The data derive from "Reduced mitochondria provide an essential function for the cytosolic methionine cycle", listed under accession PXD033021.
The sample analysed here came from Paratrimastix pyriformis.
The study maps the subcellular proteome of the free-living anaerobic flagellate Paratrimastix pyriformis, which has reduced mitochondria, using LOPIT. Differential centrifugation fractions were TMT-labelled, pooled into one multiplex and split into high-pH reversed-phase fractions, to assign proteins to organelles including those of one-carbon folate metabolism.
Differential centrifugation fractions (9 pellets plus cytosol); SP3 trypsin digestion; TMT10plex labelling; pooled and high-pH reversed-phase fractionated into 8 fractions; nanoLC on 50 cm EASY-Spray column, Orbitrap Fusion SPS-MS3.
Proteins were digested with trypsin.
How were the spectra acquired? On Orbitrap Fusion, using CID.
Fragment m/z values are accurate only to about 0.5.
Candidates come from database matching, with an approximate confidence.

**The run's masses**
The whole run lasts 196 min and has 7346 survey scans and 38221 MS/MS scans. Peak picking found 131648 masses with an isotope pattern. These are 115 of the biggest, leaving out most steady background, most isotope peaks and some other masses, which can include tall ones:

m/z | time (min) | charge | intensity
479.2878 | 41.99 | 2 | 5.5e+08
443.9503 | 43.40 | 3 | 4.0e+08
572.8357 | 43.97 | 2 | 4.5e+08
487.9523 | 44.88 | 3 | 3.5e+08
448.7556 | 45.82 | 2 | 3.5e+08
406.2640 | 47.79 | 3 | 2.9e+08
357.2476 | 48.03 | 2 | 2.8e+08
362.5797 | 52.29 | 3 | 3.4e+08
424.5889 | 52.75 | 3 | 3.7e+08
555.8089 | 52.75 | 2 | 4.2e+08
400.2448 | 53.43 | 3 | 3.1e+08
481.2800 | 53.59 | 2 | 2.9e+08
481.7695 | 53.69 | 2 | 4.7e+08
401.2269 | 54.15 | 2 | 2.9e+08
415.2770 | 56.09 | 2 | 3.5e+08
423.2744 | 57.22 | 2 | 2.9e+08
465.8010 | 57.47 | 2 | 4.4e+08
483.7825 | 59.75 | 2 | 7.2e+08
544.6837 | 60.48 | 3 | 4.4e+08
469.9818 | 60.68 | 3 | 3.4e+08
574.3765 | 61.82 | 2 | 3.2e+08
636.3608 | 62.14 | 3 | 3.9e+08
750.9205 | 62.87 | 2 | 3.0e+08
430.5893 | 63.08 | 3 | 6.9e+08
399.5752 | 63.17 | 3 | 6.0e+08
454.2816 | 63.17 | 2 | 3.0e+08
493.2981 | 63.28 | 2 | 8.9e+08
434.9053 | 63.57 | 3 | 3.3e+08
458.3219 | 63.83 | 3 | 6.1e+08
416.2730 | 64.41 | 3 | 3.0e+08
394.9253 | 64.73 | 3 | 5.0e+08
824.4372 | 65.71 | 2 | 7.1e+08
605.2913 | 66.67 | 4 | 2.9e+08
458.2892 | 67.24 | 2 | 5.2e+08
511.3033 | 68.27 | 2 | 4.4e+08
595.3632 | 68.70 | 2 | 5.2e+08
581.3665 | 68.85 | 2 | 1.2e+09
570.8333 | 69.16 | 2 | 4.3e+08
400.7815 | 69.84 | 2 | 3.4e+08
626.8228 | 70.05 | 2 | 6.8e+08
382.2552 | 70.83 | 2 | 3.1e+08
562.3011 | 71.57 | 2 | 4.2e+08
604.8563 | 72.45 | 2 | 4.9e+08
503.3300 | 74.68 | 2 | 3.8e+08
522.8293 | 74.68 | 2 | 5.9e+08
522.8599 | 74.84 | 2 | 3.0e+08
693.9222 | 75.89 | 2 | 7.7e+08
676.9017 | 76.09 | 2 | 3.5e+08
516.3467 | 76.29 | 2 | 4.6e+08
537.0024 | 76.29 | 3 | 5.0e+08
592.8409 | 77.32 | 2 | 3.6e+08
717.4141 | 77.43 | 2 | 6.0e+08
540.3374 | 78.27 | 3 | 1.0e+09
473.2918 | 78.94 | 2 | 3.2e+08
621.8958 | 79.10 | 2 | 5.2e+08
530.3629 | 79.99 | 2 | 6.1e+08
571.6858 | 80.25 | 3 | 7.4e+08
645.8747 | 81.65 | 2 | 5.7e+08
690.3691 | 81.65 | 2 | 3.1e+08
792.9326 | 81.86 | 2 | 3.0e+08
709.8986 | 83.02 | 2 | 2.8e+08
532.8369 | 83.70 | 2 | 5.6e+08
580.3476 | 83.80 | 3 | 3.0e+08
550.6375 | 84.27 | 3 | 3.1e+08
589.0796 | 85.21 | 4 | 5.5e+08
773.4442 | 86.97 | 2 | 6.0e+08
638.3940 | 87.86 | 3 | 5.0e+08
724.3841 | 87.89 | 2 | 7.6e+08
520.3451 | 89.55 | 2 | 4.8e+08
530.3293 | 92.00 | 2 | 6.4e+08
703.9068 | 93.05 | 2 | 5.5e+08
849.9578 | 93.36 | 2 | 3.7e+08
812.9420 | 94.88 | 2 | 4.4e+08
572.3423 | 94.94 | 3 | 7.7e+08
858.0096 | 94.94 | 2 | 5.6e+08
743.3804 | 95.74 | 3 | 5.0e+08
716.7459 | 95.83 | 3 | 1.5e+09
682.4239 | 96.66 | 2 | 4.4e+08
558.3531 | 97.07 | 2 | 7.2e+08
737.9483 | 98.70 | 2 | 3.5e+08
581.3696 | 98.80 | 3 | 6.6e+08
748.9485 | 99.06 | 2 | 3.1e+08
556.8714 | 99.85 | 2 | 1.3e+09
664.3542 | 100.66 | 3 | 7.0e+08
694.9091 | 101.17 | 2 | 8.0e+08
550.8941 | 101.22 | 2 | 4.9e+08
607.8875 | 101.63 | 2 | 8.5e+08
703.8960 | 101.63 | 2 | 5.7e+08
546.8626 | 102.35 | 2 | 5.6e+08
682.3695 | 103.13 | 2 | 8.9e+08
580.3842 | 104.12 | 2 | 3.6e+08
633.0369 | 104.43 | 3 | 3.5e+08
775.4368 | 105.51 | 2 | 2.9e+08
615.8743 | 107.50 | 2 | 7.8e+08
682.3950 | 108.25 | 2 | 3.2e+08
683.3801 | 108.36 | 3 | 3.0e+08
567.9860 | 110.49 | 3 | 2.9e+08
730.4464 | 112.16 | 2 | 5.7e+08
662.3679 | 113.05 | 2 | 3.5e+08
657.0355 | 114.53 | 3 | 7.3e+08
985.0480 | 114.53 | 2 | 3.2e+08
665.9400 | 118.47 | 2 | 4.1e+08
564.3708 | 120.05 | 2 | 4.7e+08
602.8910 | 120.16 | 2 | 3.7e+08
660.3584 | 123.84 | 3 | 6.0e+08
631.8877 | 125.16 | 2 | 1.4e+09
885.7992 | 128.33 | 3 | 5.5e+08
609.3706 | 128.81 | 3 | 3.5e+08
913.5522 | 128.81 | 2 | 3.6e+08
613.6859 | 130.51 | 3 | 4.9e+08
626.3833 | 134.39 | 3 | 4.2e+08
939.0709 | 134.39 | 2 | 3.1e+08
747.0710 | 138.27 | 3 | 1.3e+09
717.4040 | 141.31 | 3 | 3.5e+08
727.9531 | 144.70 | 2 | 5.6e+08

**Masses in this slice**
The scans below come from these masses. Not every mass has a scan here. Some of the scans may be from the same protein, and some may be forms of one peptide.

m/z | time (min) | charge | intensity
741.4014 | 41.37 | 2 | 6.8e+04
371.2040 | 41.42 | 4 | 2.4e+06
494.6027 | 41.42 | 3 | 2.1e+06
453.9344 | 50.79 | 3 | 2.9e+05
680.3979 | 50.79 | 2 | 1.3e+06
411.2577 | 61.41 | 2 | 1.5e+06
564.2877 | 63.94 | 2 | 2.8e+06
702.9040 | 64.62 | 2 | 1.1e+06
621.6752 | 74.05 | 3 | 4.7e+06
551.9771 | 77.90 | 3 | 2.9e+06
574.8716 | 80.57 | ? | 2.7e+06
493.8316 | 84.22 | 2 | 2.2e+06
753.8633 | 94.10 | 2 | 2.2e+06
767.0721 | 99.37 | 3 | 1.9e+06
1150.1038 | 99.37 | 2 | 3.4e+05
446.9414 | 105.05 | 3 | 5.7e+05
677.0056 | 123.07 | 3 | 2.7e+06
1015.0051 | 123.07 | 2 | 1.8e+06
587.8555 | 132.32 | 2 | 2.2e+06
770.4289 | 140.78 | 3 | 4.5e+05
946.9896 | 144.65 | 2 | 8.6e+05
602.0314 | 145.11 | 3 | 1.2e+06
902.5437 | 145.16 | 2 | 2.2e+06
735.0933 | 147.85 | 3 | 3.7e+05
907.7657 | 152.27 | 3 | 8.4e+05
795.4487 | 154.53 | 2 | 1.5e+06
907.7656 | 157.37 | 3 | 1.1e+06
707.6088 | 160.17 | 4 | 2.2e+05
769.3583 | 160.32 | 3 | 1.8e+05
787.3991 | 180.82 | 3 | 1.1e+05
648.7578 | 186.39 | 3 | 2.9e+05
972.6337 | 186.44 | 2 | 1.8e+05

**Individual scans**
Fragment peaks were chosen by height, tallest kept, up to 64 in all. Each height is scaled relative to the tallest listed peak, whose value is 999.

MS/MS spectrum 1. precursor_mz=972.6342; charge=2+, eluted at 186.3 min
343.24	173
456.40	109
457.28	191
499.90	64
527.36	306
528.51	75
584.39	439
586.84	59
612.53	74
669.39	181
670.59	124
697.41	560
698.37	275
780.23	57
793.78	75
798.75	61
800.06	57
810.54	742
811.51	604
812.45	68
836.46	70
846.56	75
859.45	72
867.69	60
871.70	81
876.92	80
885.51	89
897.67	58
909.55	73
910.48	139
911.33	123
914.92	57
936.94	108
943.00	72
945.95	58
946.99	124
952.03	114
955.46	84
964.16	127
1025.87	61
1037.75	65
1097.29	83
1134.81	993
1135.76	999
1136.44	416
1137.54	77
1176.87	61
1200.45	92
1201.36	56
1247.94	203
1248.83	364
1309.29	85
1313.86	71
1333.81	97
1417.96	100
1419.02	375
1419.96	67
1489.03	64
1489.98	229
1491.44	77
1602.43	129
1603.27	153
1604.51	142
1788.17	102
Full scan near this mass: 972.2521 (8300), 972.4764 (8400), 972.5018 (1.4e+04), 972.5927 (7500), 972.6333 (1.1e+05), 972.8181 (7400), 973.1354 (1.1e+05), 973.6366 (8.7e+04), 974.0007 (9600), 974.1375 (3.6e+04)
Assignment: [TMT6plex]-LLAGLLPGAALLGPLGLR
Confidence: 99%
Interpreted peaks:
- 343.24: b1
- 456.40: b2
- 527.36: b3
- 528.51: b3 M+1
- 584.39: b4
- 612.53: y6
- 669.39: a5
- 697.41: b5
- 698.37: b5 M+1
- 810.54: b6
- 909.55: y9
- 1037.75: y11
- 1134.81: y12
- 1247.94: y13
- 1417.96: y15
- 1489.03: y16

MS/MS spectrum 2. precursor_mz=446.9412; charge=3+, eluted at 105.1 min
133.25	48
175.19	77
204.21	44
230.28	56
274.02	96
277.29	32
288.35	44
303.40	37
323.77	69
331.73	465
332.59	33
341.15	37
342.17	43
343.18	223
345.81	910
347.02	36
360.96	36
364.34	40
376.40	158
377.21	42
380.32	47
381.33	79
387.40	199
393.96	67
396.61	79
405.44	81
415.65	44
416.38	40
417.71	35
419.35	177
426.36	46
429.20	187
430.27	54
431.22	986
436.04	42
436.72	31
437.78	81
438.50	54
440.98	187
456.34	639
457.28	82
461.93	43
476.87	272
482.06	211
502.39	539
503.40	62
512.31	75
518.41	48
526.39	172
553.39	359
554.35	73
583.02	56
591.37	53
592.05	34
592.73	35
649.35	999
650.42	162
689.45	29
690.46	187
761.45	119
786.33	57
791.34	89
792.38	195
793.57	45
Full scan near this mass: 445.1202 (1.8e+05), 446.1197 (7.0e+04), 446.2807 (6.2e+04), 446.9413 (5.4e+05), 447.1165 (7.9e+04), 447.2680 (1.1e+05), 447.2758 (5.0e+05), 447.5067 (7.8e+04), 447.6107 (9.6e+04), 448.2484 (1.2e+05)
Assignment: [TMT6plex]-LLPHFDVIR
Confidence: 99%
Interpreted peaks:
- 175.19: y1
- 288.35: y2
- 343.18: b1
- 345.81: b4++
- 387.40: y3
- 419.35: b5++
- 440.98: p-H2O+++
- 456.34: b2
- 457.28: b2 M+1
- 476.87: b6++
- 502.39: y4
- 503.40: y4 M+1
- 526.39: b7++
- 553.39: b3
- 554.35: b3 M+1
- 583.02: b8++
- 649.35: y5
- 650.42: y5 M+1
- 690.46: b4
- 786.33: y6

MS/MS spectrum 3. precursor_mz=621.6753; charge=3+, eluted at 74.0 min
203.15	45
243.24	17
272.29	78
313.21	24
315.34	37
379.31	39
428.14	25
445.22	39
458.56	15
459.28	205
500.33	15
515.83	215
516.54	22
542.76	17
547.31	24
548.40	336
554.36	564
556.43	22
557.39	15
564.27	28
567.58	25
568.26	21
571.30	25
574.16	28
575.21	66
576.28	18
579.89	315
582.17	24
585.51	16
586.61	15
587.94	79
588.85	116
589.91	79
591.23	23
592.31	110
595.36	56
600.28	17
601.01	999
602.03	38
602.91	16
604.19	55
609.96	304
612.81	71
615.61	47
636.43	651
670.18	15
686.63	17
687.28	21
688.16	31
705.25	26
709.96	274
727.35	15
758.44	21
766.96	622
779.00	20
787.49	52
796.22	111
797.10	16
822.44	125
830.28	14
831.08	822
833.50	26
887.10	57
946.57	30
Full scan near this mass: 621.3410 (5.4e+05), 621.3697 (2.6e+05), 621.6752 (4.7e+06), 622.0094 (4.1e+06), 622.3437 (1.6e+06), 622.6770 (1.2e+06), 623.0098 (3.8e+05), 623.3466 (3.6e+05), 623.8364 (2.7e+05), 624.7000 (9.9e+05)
Assignment: TTQNFLQLC[Carbamidomethyl]QK[TMT6plex]PR
Confidence: 99%
Interpreted peaks:
- 203.15: b2
- 272.29: y2
- 313.21: b3-H2O
- 428.14: b4-NH3
- 445.22: b4
- 459.28: y5++
- 515.83: y6++
- 575.21: b5-NH3
- 576.28: b5-NH3 M+1
- 579.89: y7++
- 592.31: b5
- 636.43: y8++
- 705.25: b6
- 709.96: y9++
- 766.96: y10++
- 796.22: b11++
- 822.44: y11-NH3++ or y11-H2O++
- 831.08: y11++
- 833.50: b7
- 946.57: b8

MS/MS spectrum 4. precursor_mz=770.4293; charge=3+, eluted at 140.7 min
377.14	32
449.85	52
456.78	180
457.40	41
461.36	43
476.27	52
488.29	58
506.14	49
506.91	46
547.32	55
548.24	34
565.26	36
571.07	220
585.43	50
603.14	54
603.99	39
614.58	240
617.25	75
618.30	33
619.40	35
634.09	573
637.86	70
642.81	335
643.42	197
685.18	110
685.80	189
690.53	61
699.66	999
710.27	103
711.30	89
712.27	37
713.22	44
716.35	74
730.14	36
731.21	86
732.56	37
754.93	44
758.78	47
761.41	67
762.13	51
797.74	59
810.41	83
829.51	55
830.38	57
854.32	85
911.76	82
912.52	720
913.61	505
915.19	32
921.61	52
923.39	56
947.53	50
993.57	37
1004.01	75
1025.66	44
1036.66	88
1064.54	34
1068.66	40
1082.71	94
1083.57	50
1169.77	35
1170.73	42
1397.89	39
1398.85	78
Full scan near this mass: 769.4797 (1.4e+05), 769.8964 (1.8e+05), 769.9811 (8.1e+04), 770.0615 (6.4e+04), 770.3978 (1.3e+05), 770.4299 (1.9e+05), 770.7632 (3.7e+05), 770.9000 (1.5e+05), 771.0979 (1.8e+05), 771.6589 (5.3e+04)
Assignment: [TMT6plex]-HVVFGELESGLPVLDAIER
Confidence: 99%
Interpreted peaks:
- 449.85: b6++
- 456.78: y8++
- 488.29: y4
- 547.32: b3-H2O
- 565.26: b3
- 571.07: b8++
- 614.58: b9++
- 634.09: b10-H2O++
- 642.81: b10++
- 699.66: b11++
- 716.35: y6
- 854.32: b14++
- 911.76: b15++
- 912.52: y8
- 913.61: y8 M+1
- 993.57: b7-H2O
- 1025.66: y9
- 1082.71: y10
- 1083.57: y10 M+1
- 1169.77: y11
- 1397.89: b11

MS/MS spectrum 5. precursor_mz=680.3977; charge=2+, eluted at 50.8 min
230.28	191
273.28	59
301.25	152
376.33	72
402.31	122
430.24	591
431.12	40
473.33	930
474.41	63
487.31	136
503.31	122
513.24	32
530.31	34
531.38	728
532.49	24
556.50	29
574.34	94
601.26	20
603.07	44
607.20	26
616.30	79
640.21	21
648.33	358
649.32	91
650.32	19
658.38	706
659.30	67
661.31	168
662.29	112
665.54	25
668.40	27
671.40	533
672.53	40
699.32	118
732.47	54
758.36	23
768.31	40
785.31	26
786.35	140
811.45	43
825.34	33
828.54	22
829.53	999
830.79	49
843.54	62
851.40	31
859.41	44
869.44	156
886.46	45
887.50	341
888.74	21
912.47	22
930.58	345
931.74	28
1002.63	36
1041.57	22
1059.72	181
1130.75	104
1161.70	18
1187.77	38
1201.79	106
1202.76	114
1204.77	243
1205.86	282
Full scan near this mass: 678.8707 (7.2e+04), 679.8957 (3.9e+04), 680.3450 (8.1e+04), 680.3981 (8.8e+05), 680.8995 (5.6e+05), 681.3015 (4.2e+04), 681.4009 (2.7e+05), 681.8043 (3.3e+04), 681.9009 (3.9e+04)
Assignment: [TMT6plex]-AETPASTPK[TMT6plex]
Confidence: 99%
Interpreted peaks:
- 273.28: a1
- 301.25: b1
- 376.33: y1
- 402.31: a2
- 430.24: b2
- 431.12: b2 M+1
- 473.33: y2
- 474.41: y2 M+1
- 503.31: a3
- 513.24: b3-H2O
- 530.31: y8++
- 531.38: b3
- 532.49: b3 M+1
- 574.34: y3
- 661.31: y4
- 671.40: p-H2O++
- 699.32: b5
- 732.47: y5
- 786.35: b6
- 811.45: y6-H2O
- 829.53: y6
- 869.44: b7-H2O
- 887.50: b7
- 912.47: y7-H2O
- 930.58: y7
- 931.74: y7 M+1
- 1041.57: y8-H2O
- 1059.72: y8

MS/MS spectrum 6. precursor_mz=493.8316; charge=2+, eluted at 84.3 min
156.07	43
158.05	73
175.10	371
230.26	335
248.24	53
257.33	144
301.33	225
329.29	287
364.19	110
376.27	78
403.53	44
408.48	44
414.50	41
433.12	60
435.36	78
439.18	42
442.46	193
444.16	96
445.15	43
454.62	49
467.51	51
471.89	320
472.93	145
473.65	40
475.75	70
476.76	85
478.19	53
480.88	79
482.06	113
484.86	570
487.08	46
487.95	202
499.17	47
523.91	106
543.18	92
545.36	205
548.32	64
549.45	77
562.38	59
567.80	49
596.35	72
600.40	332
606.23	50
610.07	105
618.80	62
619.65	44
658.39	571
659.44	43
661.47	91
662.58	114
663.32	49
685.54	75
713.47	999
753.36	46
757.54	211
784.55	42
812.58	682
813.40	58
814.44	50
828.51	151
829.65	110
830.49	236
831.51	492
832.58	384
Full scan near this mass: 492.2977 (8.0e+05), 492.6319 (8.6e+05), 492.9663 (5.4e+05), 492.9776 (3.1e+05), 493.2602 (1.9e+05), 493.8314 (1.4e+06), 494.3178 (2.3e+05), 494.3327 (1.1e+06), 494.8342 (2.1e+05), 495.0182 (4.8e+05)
Assignment: [TMT6plex]-VITGLVR
Confidence: 85%
Close rivals: none of these - 15%
Interpreted peaks:
- 158.05: y1-NH3
- 175.10: y1
- 301.33: a1
- 329.29: b1
- 442.46: b2
- 444.16: y4
- 484.86: p-H2O++
- 545.36: y5
- 600.40: b4
- 658.39: y6
- 659.44: y6 M+1
- 685.54: a5
- 713.47: b5
- 784.55: a6
- 812.58: b6
- 813.40: b6 M+1

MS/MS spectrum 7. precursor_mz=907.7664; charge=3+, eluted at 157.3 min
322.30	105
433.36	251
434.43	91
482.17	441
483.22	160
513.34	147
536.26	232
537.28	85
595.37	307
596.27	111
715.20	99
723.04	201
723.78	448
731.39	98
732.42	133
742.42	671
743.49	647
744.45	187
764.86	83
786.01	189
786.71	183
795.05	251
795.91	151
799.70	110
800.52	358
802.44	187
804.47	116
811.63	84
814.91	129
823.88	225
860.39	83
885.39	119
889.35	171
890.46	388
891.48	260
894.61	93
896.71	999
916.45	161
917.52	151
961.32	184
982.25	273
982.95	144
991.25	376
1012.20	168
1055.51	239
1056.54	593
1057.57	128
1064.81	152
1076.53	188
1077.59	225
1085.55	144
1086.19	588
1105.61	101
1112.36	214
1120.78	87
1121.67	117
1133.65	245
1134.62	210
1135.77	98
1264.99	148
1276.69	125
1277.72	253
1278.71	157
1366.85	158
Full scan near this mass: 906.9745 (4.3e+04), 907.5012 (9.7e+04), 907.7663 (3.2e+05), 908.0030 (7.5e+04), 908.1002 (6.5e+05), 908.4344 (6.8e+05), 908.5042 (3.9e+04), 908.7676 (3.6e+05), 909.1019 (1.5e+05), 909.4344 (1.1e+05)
Assignment: [TMT6plex]-GILSMANC[Carbamidomethyl]GPNTNGSQ[Deamidated]FFLC[Carbamidomethyl]FR
Confidence: 45%
Close rivals: [TMT6plex]-GILSMANC[Carbamidomethyl]GPNTN[Deamidated]GSQFFLC[Carbamidomethyl]FR - 40%
Interpreted peaks under the best match:
- 322.30: y2
- 482.17: y3
- 483.22: y3 M+1
- 513.34: b3
- 595.37: y4
- 596.27: y4 M+1
- 723.78: b12++
- 731.39: b5
- 742.42: y5
- 795.05: y13++
- 802.44: b6
- 889.35: y6
- 916.45: b7
- 1076.53: b8
- 1105.61: y8
- 1120.78: b19++
- 1133.65: b9
- 1134.62: b9 M+1
- 1276.69: y10

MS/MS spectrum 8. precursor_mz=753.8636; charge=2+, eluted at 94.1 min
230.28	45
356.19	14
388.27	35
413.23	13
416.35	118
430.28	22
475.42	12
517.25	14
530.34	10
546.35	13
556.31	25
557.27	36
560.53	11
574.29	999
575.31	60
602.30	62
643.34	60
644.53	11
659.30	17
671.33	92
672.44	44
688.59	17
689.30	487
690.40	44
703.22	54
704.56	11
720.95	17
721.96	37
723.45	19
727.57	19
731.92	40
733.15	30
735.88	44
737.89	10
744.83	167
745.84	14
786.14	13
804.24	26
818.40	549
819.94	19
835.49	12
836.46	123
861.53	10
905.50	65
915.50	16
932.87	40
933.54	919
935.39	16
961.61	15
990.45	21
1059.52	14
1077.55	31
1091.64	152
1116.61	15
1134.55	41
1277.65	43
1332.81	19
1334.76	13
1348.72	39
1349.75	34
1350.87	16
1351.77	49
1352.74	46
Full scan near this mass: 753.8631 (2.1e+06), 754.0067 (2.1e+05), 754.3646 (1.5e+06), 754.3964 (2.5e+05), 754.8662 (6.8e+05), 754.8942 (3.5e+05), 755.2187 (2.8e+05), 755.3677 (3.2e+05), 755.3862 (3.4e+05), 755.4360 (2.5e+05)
Assignment: [TMT6plex]-WWTDN[Deamidated]GSGPTR
Confidence: 99%
Interpreted peaks:
- 388.27: a1
- 416.35: b1
- 430.28: y4
- 556.31: y6-H2O
- 557.27: y6-NH3
- 574.29: y6
- 575.31: y6 M+1
- 602.30: b2
- 671.33: y7-H2O
- 689.30: y7
- 690.40: y7 M+1
- 703.22: b3
- 744.83: p-H2O++
- 804.24: y8
- 818.40: b4
- 933.54: b5
- 990.45: b6
- 1077.55: b7
- 1091.64: y10
- 1134.55: b8

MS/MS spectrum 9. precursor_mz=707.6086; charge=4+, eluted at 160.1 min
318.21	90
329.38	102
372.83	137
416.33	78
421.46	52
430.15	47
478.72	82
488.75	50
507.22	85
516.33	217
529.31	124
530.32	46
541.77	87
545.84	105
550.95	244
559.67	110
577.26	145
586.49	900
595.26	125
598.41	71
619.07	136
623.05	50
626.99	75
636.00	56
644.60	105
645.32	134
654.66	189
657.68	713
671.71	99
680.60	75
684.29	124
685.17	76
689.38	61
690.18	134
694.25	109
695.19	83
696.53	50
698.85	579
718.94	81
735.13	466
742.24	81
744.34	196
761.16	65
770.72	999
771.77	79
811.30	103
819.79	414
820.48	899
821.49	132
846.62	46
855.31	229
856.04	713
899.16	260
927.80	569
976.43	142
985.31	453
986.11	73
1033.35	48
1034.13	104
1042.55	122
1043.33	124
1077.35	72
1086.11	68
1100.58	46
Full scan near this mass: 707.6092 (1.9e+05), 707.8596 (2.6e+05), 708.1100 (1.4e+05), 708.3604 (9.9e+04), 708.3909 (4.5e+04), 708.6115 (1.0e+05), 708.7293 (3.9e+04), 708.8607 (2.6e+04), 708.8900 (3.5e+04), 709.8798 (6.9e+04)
Assignment: [TMT6plex]-VSLGASDDGSAVATMMEMLHVLAHR
Confidence: 99%
Interpreted peaks:
- 372.83: b6++
- 416.33: b2
- 488.75: y8++
- 529.31: b3
- 530.32: b3 M+1
- 577.26: y5-H2O
- 595.26: y5
- 684.29: y11++
- 735.13: y12++
- 744.34: b6
- 770.72: y13++
- 819.79: y14++
- 855.31: y15++
- 899.16: y16++
- 927.80: y17++
- 976.43: y8
- 985.31: y18++
- 1042.55: y19++
- 1086.11: y20++

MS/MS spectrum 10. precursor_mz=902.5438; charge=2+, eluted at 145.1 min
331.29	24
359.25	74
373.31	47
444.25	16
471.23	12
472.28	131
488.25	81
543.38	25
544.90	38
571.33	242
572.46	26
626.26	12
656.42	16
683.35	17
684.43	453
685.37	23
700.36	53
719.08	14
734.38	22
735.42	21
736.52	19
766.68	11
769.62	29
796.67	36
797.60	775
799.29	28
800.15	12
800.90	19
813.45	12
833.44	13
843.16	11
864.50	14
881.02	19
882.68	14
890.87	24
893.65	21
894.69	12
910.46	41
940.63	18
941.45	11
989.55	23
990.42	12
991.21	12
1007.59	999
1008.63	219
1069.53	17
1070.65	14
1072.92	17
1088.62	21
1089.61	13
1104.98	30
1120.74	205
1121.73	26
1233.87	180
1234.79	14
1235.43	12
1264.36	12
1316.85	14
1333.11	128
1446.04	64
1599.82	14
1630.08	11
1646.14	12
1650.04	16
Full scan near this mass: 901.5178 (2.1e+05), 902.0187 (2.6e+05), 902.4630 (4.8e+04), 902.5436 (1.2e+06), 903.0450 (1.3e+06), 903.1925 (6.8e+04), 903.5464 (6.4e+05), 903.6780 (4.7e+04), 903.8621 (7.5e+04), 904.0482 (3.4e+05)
Assignment: [TMT6plex]-EIVIIPPIPDDVVR
Confidence: 99%
Interpreted peaks:
- 331.29: a1
- 359.25: b1
- 373.31: y3
- 472.28: b2
- 488.25: y4
- 543.38: a3
- 571.33: b3
- 572.46: b3 M+1
- 684.43: b4
- 685.37: b4 M+1
- 700.36: y6
- 769.62: a5
- 797.60: b5
- 910.46: y8
- 989.55: y9-H2O
- 990.42: y9-H2O M+1
- 1007.59: y9
- 1008.63: y9 M+1
- 1104.98: b8
- 1120.74: y10
- 1121.73: y10 M+1
- 1233.87: y11
- 1234.79: y11 M+1
- 1333.11: y12
- 1446.04: y13

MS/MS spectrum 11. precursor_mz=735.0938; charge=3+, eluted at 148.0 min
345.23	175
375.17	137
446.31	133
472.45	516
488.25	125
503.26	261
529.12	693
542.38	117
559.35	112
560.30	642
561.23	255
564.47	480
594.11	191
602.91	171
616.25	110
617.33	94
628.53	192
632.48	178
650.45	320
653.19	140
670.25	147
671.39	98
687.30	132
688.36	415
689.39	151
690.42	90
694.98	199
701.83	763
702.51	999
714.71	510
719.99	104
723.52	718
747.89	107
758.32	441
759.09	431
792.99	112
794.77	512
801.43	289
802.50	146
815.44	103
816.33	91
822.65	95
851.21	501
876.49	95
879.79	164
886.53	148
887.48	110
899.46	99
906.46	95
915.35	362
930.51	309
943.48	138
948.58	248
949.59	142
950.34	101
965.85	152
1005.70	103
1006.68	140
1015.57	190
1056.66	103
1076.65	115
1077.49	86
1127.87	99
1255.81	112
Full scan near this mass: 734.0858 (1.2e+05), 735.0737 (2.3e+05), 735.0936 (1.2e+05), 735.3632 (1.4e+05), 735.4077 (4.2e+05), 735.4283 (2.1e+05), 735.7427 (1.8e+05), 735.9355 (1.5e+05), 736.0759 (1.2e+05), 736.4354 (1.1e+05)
Assignment: [TMT6plex]-VAFTEGLGLSLAQAQLTVR
Confidence: 90%
Interpreted peaks:
- 375.17: y3
- 488.25: y4
- 559.35: b9++
- 602.91: b10++
- 616.25: y5
- 650.45: b11-H2O++
- 687.30: y6
- 694.98: b12++
- 794.77: b14++
- 815.44: y7
- 886.53: y8
- 915.35: b16++
- 965.85: b17++
- 1015.57: b18++

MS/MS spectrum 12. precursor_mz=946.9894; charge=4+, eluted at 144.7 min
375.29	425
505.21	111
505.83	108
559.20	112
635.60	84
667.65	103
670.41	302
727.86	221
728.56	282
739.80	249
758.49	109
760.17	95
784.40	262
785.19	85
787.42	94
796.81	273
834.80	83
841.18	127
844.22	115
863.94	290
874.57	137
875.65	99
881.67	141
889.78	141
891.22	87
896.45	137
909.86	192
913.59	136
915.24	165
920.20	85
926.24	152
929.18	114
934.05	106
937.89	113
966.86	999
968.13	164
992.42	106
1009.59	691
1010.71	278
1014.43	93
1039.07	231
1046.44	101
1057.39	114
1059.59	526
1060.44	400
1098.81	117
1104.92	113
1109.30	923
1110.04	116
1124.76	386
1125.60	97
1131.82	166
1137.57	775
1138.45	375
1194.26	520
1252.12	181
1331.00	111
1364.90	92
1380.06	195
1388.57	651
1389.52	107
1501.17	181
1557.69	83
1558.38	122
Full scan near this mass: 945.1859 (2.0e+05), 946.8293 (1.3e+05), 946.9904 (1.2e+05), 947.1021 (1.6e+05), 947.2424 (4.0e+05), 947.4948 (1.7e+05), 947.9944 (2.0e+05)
Assignment: [TMT6plex]-AAPQIGQPETDHLC[Carbamidomethyl]ALWVGLDSADPQNPVVSLR selected as M+1
Confidence: 90%
Interpreted peaks:
- 375.29: y3
- 670.41: y6
- 784.40: y7 or y15++
- 874.57: b14++
- 966.86: b16++
- 1009.59: y9
- 1010.71: y9 M+1
- 1059.59: b17++
- 1109.30: b18++
- 1124.76: y10
- 1125.60: y10 M+1
- 1137.57: b19++
- 1194.26: b20++
- 1252.12: b21++
- 1331.00: b23++
- 1388.57: b24++
- 1557.69: b27++

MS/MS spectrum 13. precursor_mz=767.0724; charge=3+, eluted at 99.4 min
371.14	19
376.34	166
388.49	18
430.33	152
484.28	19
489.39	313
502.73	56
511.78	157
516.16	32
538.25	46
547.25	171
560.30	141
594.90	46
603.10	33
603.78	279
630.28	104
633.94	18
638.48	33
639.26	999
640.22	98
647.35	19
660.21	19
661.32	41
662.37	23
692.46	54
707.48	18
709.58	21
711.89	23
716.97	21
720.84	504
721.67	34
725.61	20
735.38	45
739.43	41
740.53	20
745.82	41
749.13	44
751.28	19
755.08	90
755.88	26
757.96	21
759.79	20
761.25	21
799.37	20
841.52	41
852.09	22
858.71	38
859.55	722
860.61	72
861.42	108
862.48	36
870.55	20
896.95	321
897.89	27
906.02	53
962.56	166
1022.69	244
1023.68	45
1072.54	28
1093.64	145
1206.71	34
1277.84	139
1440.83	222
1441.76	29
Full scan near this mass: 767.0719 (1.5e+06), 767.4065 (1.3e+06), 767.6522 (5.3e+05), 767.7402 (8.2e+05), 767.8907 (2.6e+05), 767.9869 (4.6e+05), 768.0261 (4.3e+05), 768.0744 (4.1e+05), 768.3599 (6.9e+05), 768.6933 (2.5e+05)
Assignment: [TMT6plex]-SASGC[Carbamidomethyl]GTGDALAYPTTALK[TMT6plex]
Confidence: 99%
Interpreted peaks:
- 376.34: y1
- 430.33: y6++
- 489.39: y2
- 511.78: b9++ or y7++
- 547.25: b10++ or y8++
- 560.30: y3
- 603.78: b11++ or y9++
- 630.28: b12-H2O++ or y10-H2O++
- 639.26: b12++ or y10++
- 692.46: b5
- 711.89: b13-H2O++
- 720.84: b13++
- 725.61: y12++
- 841.52: y6-H2O
- 859.55: y6
- 860.61: y6 M+1
- 861.42: b16-H2O++
- 896.95: b17-H2O++
- 906.02: b17++
- 962.56: b18++
- 1022.69: y7
- 1023.68: y7 M+1
- 1093.64: y8 or b10
- 1277.84: y10
- 1440.83: b13
- 1441.76: b13 M+1

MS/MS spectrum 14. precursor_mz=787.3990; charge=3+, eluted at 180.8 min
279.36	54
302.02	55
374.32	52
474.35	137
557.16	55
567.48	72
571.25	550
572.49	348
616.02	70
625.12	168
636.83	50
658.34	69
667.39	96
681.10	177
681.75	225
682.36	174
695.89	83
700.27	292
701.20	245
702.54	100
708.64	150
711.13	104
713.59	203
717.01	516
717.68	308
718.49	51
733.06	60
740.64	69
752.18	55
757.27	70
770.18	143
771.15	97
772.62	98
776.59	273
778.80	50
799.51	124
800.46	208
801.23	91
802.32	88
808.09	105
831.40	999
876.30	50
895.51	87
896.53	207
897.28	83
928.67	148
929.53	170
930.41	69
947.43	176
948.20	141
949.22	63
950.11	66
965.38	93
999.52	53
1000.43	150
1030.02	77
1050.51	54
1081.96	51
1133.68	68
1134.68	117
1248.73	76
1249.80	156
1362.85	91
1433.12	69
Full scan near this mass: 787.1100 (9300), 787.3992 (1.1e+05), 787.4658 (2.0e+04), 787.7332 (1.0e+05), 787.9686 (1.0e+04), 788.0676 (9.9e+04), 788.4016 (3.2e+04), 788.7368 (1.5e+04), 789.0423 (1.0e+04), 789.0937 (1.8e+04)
Assignment: [TMT6plex]-WMTDALWDLAEVEPDLAR
Confidence: 99%
Interpreted peaks:
- 474.35: y4
- 557.16: y10++
- 571.25: y5
- 681.75: b9++
- 682.36: y6-H2O
- 700.27: y6
- 717.01: b10++
- 772.62: b11-H2O++
- 799.51: y7 or y14++
- 831.40: b12++
- 895.51: b13++
- 928.67: y8
- 929.53: b6-H2O
- 930.41: b6-H2O M+1
- 947.43: b6
- 999.52: y9
- 1133.68: b7
- 1248.73: b8

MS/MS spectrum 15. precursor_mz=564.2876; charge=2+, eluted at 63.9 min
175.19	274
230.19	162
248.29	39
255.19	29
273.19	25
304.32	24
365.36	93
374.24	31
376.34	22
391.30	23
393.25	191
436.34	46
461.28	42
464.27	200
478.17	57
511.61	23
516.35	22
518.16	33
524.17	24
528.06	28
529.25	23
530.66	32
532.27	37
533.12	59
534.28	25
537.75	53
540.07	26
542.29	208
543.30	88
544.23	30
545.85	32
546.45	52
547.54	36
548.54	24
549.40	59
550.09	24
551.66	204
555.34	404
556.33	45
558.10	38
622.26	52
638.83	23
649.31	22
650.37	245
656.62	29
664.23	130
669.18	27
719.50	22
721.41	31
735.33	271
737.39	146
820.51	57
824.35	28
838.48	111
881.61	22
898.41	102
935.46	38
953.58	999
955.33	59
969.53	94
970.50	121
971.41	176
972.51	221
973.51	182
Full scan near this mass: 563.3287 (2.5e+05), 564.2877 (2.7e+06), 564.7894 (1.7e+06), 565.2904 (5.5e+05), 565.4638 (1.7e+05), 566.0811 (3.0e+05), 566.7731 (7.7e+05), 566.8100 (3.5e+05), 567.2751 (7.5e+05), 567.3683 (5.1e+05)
Assignment: [TMT6plex]-YAWSTDR
Confidence: 99%
Interpreted peaks:
- 175.19: y1
- 273.19: y2-NH3
- 365.36: a1
- 374.24: y3-NH3
- 391.30: y3
- 393.25: b1
- 436.34: a2
- 461.28: y4-NH3
- 464.27: b2
- 478.17: y4
- 555.34: p-H2O++
- 650.37: b3
- 664.23: y5
- 735.33: y6
- 737.39: b4
- 820.51: b5-H2O
- 838.48: b5
- 935.46: b6-H2O
- 953.58: b6

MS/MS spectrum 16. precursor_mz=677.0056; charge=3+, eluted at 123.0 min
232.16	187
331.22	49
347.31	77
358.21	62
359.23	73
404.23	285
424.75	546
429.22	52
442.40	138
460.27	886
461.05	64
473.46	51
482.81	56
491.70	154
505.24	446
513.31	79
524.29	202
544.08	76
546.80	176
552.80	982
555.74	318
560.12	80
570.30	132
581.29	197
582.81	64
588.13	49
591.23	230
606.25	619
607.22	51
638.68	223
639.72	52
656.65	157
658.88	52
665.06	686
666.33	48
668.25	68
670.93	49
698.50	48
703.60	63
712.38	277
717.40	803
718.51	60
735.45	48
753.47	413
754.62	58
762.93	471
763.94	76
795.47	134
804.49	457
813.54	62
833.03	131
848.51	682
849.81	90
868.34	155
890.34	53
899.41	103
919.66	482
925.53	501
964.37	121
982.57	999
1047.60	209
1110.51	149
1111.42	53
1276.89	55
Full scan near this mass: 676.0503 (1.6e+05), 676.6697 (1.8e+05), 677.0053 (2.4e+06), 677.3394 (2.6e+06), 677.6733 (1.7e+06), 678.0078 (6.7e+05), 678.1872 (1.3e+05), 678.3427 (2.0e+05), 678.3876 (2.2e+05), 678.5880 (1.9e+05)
Assignment: [TMT6plex]-VIAGFMAQGGDFTTGDGR
Confidence: 99%
Interpreted peaks:
- 232.16: y2
- 347.31: y3
- 404.23: y4
- 424.75: b6++
- 442.40: b2
- 460.27: b7++
- 482.81: y10-H2O++
- 491.70: y10++
- 505.24: y5
- 513.31: b3
- 524.29: b8++
- 546.80: y11-H2O++
- 552.80: b9++
- 555.74: y11++
- 570.30: b4
- 581.29: b10++
- 591.23: y12++
- 606.25: y6
- 607.22: y6 M+1
- 638.68: b11++
- 656.65: y13++
- 712.38: b12++
- 717.40: b5
- 718.51: b5 M+1
- 735.45: y7-H2O
- 753.47: y7
- 754.62: y7 M+1
- 762.93: b13++
- 804.49: b14-H2O++
- 813.54: b14++
- 833.03: b15-H2O++
- 848.51: b6
- 868.34: y8
- 899.41: b16++
- 919.66: b7
- 925.53: y9
- 982.57: y10
- 1047.60: b8
- 1110.51: y11
- 1111.42: y11 M+1

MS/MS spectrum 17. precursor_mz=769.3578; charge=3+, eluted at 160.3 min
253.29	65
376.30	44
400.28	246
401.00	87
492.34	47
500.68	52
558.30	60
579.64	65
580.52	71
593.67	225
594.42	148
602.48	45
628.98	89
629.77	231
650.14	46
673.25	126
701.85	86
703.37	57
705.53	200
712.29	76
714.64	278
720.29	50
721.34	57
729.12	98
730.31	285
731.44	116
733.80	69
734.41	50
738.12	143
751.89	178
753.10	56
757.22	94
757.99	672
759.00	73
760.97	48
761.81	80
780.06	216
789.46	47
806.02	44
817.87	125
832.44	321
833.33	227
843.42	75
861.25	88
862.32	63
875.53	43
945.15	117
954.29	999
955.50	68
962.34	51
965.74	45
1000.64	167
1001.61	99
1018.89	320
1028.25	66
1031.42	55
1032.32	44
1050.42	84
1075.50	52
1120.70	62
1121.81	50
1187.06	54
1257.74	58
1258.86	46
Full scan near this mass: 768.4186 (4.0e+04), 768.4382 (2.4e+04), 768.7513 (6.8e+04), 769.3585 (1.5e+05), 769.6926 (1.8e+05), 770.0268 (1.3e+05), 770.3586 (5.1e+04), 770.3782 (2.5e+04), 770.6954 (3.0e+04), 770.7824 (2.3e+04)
Assignment: [TMT6plex]-VADWMPAWASTMGDGTFPH
Confidence: 99%
Interpreted peaks:
- 253.29: y2
- 400.28: y3 or b2
- 558.30: y5
- 629.77: b9++
- 673.25: y6
- 712.29: y7-H2O
- 714.64: b11-H2O++
- 729.12: y14-H2O++
- 730.31: y7
- 731.44: y7 M+1
- 738.12: y14++
- 780.06: b12-H2O++
- 817.87: b13++
- 832.44: b5
- 843.42: y8-H2O
- 861.25: y8
- 862.32: y8 M+1
- 945.15: b16-H2O++ or y17-H2O++
- 954.29: y17++ or b16++
- 962.34: y9
- 1000.64: b7
- 1001.61: b7 M+1
- 1018.89: b17-H2O++
- 1031.42: y10-H2O
- 1032.32: y10-H2O M+1
- 1257.74: b9
- 1258.86: b9 M+1

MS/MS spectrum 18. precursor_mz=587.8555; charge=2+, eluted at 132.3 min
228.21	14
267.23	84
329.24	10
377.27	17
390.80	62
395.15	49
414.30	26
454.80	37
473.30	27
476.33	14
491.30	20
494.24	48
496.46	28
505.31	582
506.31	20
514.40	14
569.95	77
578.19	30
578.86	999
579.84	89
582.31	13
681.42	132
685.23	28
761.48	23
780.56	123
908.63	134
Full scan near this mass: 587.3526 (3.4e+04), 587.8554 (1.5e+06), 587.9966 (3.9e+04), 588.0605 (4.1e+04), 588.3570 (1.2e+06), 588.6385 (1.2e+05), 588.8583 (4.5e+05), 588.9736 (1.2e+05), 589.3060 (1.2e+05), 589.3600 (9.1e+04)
Assignment: [TMT6plex]-LAPAVVQTF
Confidence: 99%
Interpreted peaks:
- 267.23: y2
- 395.15: y3
- 414.30: b2
- 476.33: y4-H2O
- 494.24: y4
- 578.86: p-H2O++
- 582.31: b4
- 681.42: b5
- 761.48: y7
- 780.56: b6
- 908.63: b7

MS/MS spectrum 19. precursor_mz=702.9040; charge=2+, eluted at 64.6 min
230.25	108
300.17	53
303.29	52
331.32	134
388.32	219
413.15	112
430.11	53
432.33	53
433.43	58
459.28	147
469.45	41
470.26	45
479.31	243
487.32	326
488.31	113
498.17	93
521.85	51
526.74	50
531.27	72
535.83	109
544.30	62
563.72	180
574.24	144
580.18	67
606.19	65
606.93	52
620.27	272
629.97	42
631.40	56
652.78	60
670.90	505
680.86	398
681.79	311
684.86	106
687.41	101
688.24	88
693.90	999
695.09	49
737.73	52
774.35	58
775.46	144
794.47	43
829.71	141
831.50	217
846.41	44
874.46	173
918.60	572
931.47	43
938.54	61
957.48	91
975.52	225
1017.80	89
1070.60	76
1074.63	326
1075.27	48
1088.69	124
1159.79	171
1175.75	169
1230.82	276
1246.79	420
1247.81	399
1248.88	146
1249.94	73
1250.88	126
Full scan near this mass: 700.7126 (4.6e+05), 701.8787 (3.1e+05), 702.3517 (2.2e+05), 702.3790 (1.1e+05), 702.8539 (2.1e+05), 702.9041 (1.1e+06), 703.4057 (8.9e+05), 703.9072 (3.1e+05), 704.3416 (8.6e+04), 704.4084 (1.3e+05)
Assignment: [TMT6plex]-TGVSGSGVTIAAR
Confidence: 99%
Interpreted peaks:
- 300.17: y3-NH3
- 303.29: a1
- 331.32: b1
- 388.32: b2
- 413.15: y4-NH3
- 459.28: a3
- 469.45: b3-H2O
- 487.32: b3
- 488.31: b3 M+1
- 531.27: y5
- 574.24: b4
- 631.40: b5
- 687.41: y7
- 693.90: p-H2O++
- 774.35: y8
- 775.46: b7
- 831.50: y9
- 874.46: b8
- 918.60: y10
- 957.48: b9-H2O
- 975.52: b9
- 1017.80: y11
- 1070.60: b10-H2O
- 1074.63: y12
- 1088.69: b10
- 1159.79: b11
- 1230.82: b12

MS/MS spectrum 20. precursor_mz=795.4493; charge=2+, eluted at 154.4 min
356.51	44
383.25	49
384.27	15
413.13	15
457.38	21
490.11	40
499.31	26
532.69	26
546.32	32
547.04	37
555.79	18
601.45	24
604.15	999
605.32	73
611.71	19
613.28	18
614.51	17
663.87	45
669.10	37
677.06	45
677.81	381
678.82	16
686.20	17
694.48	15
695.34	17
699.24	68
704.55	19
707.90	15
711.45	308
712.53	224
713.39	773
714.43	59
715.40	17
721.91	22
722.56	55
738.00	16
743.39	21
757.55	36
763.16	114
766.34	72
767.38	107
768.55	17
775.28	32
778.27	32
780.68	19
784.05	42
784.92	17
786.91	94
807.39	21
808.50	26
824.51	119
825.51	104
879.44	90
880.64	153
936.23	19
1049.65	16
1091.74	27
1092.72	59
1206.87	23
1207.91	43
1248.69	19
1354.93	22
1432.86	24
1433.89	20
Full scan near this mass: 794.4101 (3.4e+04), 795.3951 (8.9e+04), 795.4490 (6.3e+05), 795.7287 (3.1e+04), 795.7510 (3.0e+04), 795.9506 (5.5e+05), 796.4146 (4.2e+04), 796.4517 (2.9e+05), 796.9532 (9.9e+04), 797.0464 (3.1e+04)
Assignment: [TMT6plex]-LRPDLPGLDFAF
Confidence: 99%
Interpreted peaks:
- 604.15: b9++
- 677.81: b10++
- 711.45: b4
- 713.39: b11++
- 766.34: y7
- 807.39: b5-NH3
- 824.51: b5
- 879.44: y8
- 1091.74: b8
- 1206.87: b9

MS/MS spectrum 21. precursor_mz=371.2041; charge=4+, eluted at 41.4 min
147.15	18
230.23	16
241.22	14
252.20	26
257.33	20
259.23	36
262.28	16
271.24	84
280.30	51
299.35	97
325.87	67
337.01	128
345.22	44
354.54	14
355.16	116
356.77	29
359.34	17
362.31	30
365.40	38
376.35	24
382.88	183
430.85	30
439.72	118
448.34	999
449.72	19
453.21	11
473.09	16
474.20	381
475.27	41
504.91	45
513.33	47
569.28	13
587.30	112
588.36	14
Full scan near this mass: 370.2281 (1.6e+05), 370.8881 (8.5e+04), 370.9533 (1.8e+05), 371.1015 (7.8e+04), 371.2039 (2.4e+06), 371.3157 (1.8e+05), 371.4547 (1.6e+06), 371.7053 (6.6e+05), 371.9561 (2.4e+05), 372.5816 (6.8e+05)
Assignment: [TMT6plex]-DEIMNHHK[TMT6plex]
Confidence: 99%
Interpreted peaks:
- 299.35: y5+++
- 325.87: y3++
- 337.01: y6+++
- 345.22: b1
- 376.35: y1
- 382.88: y4++
- 439.72: y5-NH3++ or y5-H2O++
- 448.34: y5++
- 474.20: b2
- 475.27: b2 M+1
- 504.91: y6++
- 513.33: y2
- 587.30: b3
- 588.36: b3 M+1

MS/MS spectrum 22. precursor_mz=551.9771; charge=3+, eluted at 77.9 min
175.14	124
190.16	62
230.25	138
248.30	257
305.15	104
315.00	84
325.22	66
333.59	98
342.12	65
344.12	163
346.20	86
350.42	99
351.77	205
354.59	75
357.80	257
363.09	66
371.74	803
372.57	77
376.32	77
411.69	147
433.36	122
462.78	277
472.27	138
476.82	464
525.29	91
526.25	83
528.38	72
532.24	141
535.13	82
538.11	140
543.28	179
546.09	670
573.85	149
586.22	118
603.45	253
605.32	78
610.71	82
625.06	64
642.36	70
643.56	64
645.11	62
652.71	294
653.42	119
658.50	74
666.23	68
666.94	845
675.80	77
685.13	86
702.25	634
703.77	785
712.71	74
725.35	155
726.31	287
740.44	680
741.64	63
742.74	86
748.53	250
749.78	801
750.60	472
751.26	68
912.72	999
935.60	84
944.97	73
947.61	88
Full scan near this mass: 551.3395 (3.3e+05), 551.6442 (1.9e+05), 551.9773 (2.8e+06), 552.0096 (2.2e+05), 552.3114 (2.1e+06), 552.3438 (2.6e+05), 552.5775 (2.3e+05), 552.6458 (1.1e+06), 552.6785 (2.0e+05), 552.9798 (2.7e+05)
Assignment: [TMT6plex]-NQNRPIPPWFR
Confidence: 99%
Interpreted peaks:
- 175.14: y1
- 305.15: y2-NH3
- 344.12: b1
- 351.77: y5++
- 371.74: b4++
- 472.27: b2
- 476.82: b6++
- 525.29: b7++
- 535.13: y8++
- 546.09: p-H2O+++
- 573.85: b8++
- 586.22: b3
- 605.32: y4
- 666.94: b9++
- 702.25: y5
- 725.35: b4-NH3
- 740.44: b10++
- 912.72: y7

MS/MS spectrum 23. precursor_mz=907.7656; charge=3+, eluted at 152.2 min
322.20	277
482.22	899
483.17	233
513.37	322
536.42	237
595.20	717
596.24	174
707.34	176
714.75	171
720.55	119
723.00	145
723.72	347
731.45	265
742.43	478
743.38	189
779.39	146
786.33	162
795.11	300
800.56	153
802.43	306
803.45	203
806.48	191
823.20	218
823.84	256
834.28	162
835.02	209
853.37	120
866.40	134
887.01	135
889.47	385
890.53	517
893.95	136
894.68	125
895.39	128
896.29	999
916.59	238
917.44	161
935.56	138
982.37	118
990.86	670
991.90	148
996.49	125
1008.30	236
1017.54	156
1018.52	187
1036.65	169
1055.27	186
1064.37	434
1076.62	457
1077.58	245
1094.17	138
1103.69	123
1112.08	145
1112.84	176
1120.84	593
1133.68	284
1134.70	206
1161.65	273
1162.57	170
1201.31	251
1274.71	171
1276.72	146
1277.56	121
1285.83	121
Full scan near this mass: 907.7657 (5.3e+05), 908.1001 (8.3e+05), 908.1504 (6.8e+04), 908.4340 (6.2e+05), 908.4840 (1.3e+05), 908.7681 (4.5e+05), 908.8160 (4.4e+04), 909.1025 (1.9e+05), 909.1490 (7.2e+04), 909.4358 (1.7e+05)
Assignment: [TMT6plex]-GILSMANC[Carbamidomethyl]GPNTN[Deamidated]GSQFFLC[Carbamidomethyl]FR
Confidence: 80%
Close rivals: [TMT6plex]-GILSMANC[Carbamidomethyl]GPNTNGSQ[Deamidated]FFLC[Carbamidomethyl]FR - 5%; none of these - 15%
Interpreted peaks under the best match:
- 322.20: y2
- 482.22: y3
- 483.17: y3 M+1
- 513.37: b3
- 595.20: y4
- 596.24: y4 M+1
- 723.72: b12++
- 731.45: b5
- 742.43: y5
- 743.38: y5 M+1
- 795.11: y13++
- 800.56: b14-H2O++
- 802.43: b6
- 803.45: b6 M+1
- 853.37: b15++
- 889.47: y6
- 916.59: b7
- 917.44: b7 M+1
- 990.86: b17++
- 1017.54: y7
- 1064.37: b18++
- 1076.62: b8
- 1077.58: b8 M+1
- 1120.84: b19++
- 1133.68: b9
- 1134.70: b9 M+1
- 1161.65: y9 or y20++
- 1276.72: y10
- 1277.56: y10 M+1

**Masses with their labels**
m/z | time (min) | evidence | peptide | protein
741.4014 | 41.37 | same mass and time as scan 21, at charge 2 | [TMT6plex]-DEIMNHHK[TMT6plex] | DNA topoisomerase 1 (A0ABQ8U2E5)
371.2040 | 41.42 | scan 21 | [TMT6plex]-DEIMNHHK[TMT6plex] | DNA topoisomerase 1 (A0ABQ8U2E5)
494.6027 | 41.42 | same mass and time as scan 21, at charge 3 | [TMT6plex]-DEIMNHHK[TMT6plex] | DNA topoisomerase 1 (A0ABQ8U2E5)
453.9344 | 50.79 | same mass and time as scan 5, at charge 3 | [TMT6plex]-AETPASTPK[TMT6plex] | DNA topoisomerase 1 (A0ABQ8U2E5)
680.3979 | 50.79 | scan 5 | [TMT6plex]-AETPASTPK[TMT6plex] | DNA topoisomerase 1 (A0ABQ8U2E5)
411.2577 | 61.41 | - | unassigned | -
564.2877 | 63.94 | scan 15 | [TMT6plex]-YAWSTDR | Translation elongation factor 1-alpha (A0ABQ8UT54)
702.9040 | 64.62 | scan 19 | [TMT6plex]-TGVSGSGVTIAAR | DNA double-strand break repair Rad50 ATPase (A0ABQ8UHA0)
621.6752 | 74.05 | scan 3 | TTQNFLQLC[Carbamidomethyl]QK[TMT6plex]PR | peptidylprolyl isomerase (A0ABQ8UJG5)
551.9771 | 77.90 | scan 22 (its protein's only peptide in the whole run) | [TMT6plex]-NQNRPIPPWFR | Large subunit ribosomal protein L39e (A0ABQ8U4T2) (rests on one peptide)
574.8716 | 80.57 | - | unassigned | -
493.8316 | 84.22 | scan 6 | [TMT6plex]-VITGLVR | Translation elongation factor 1-alpha (A0ABQ8UT54)
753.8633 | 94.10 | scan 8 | [TMT6plex]-WWTDN[Deamidated]GSGPTR | DNA topoisomerase 1 (A0ABQ8U2E5)
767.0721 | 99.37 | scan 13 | [TMT6plex]-SASGC[Carbamidomethyl]GTGDALAYPTTALK[TMT6plex] | DNA double-strand break repair Rad50 ATPase (A0ABQ8UHA0)
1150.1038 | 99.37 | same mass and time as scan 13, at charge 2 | [TMT6plex]-SASGC[Carbamidomethyl]GTGDALAYPTTALK[TMT6plex] | DNA double-strand break repair Rad50 ATPase (A0ABQ8UHA0)
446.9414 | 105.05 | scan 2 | [TMT6plex]-LLPHFDVIR | F-box domain-containing protein (A0ABQ8URP7)
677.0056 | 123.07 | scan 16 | [TMT6plex]-VIAGFMAQGGDFTTGDGR | peptidylprolyl isomerase (A0ABQ8UJG5)
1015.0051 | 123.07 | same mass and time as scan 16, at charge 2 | [TMT6plex]-VIAGFMAQGGDFTTGDGR | peptidylprolyl isomerase (A0ABQ8UJG5)
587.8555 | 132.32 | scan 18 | [TMT6plex]-LAPAVVQTF | Vacuolar membrane protease (A0ABQ8UTE9)
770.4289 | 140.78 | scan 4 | [TMT6plex]-HVVFGELESGLPVLDAIER | peptidylprolyl isomerase (A0ABQ8UJG5)
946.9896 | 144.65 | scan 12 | [TMT6plex]-AAPQIGQPETDHLC[Carbamidomethyl]ALWVGLDSADPQNPVVSLR selected as M+1 | DNA double-strand break repair Rad50 ATPase (A0ABQ8UHA0)
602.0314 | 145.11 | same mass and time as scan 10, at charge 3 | [TMT6plex]-EIVIIPPIPDDVVR | DNA topoisomerase 1 (A0ABQ8U2E5)
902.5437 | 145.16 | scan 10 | [TMT6plex]-EIVIIPPIPDDVVR | DNA topoisomerase 1 (A0ABQ8U2E5)
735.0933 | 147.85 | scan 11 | [TMT6plex]-VAFTEGLGLSLAQAQLTVR | DNA double-strand break repair Rad50 ATPase (A0ABQ8UHA0)
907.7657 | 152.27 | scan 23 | [TMT6plex]-GILSMANC[Carbamidomethyl]GPNTN[Deamidated]GSQFFLC[Carbamidomethyl]FR (site uncertain) | peptidylprolyl isomerase (A0ABQ8UJG5)
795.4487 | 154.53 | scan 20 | [TMT6plex]-LRPDLPGLDFAF | Vacuolar membrane protease (A0ABQ8UTE9)
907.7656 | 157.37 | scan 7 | [TMT6plex]-GILSMANC[Carbamidomethyl]GPNTNGSQ[Deamidated]FFLC[Carbamidomethyl]FR (site uncertain) | peptidylprolyl isomerase (A0ABQ8UJG5)
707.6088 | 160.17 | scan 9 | [TMT6plex]-VSLGASDDGSAVATMMEMLHVLAHR | Vacuolar membrane protease (A0ABQ8UTE9)
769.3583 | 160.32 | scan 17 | [TMT6plex]-VADWMPAWASTMGDGTFPH | Vacuolar membrane protease (A0ABQ8UTE9)
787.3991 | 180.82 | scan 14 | [TMT6plex]-WMTDALWDLAEVEPDLAR | F-box domain-containing protein (A0ABQ8URP7)
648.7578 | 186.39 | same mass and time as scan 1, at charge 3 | [TMT6plex]-LLAGLLPGAALLGPLGLR | Vacuolar membrane protease (A0ABQ8UTE9)
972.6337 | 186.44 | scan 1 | [TMT6plex]-LLAGLLPGAALLGPLGLR | Vacuolar membrane protease (A0ABQ8UTE9)

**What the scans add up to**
- Scans 1, 9, 17, 18 and 20: 5 peptides of Vacuolar membrane protease (PAPYR_1051, A0ABQ8UTE9). These scans cover residues 139-163, 264-275, 520-537, 644-652 and 864-882 of its 895 residues.
- Scans 2 and 14: 2 peptides of F-box domain-containing protein (PAPYR_4712, A0ABQ8URP7). These scans cover residues 324-332 and 907-924 of its 1995 residues.
- Scans 3, 4, 7, 16 and 23: 4 peptides of peptidylprolyl isomerase (PAPYR_6944, A0ABQ8UJG5). These scans cover residues 39-51, 63-80, 103-124 and 133-151 of its 489 residues.
- Scans 5, 8, 10 and 21: 4 peptides of DNA topoisomerase 1 (PAPYR_13459, A0ABQ8U2E5). These scans cover residues 6-14, 35-59 and 264-271 of its 324 residues.
- Scans 6 and 15: 2 peptides of Translation elongation factor 1-alpha (PAPYR_2091, A0ABQ8UT54). These scans cover residues 99-105 and 347-353 of its 829 residues.
- Scans 11, 12, 13 and 19: 4 peptides of DNA double-strand break repair Rad50 ATPase (PAPYR_7338, A0ABQ8UHA0). These scans cover residues 510-542, 1574-1586 and 1612-1649 of its 2088 residues.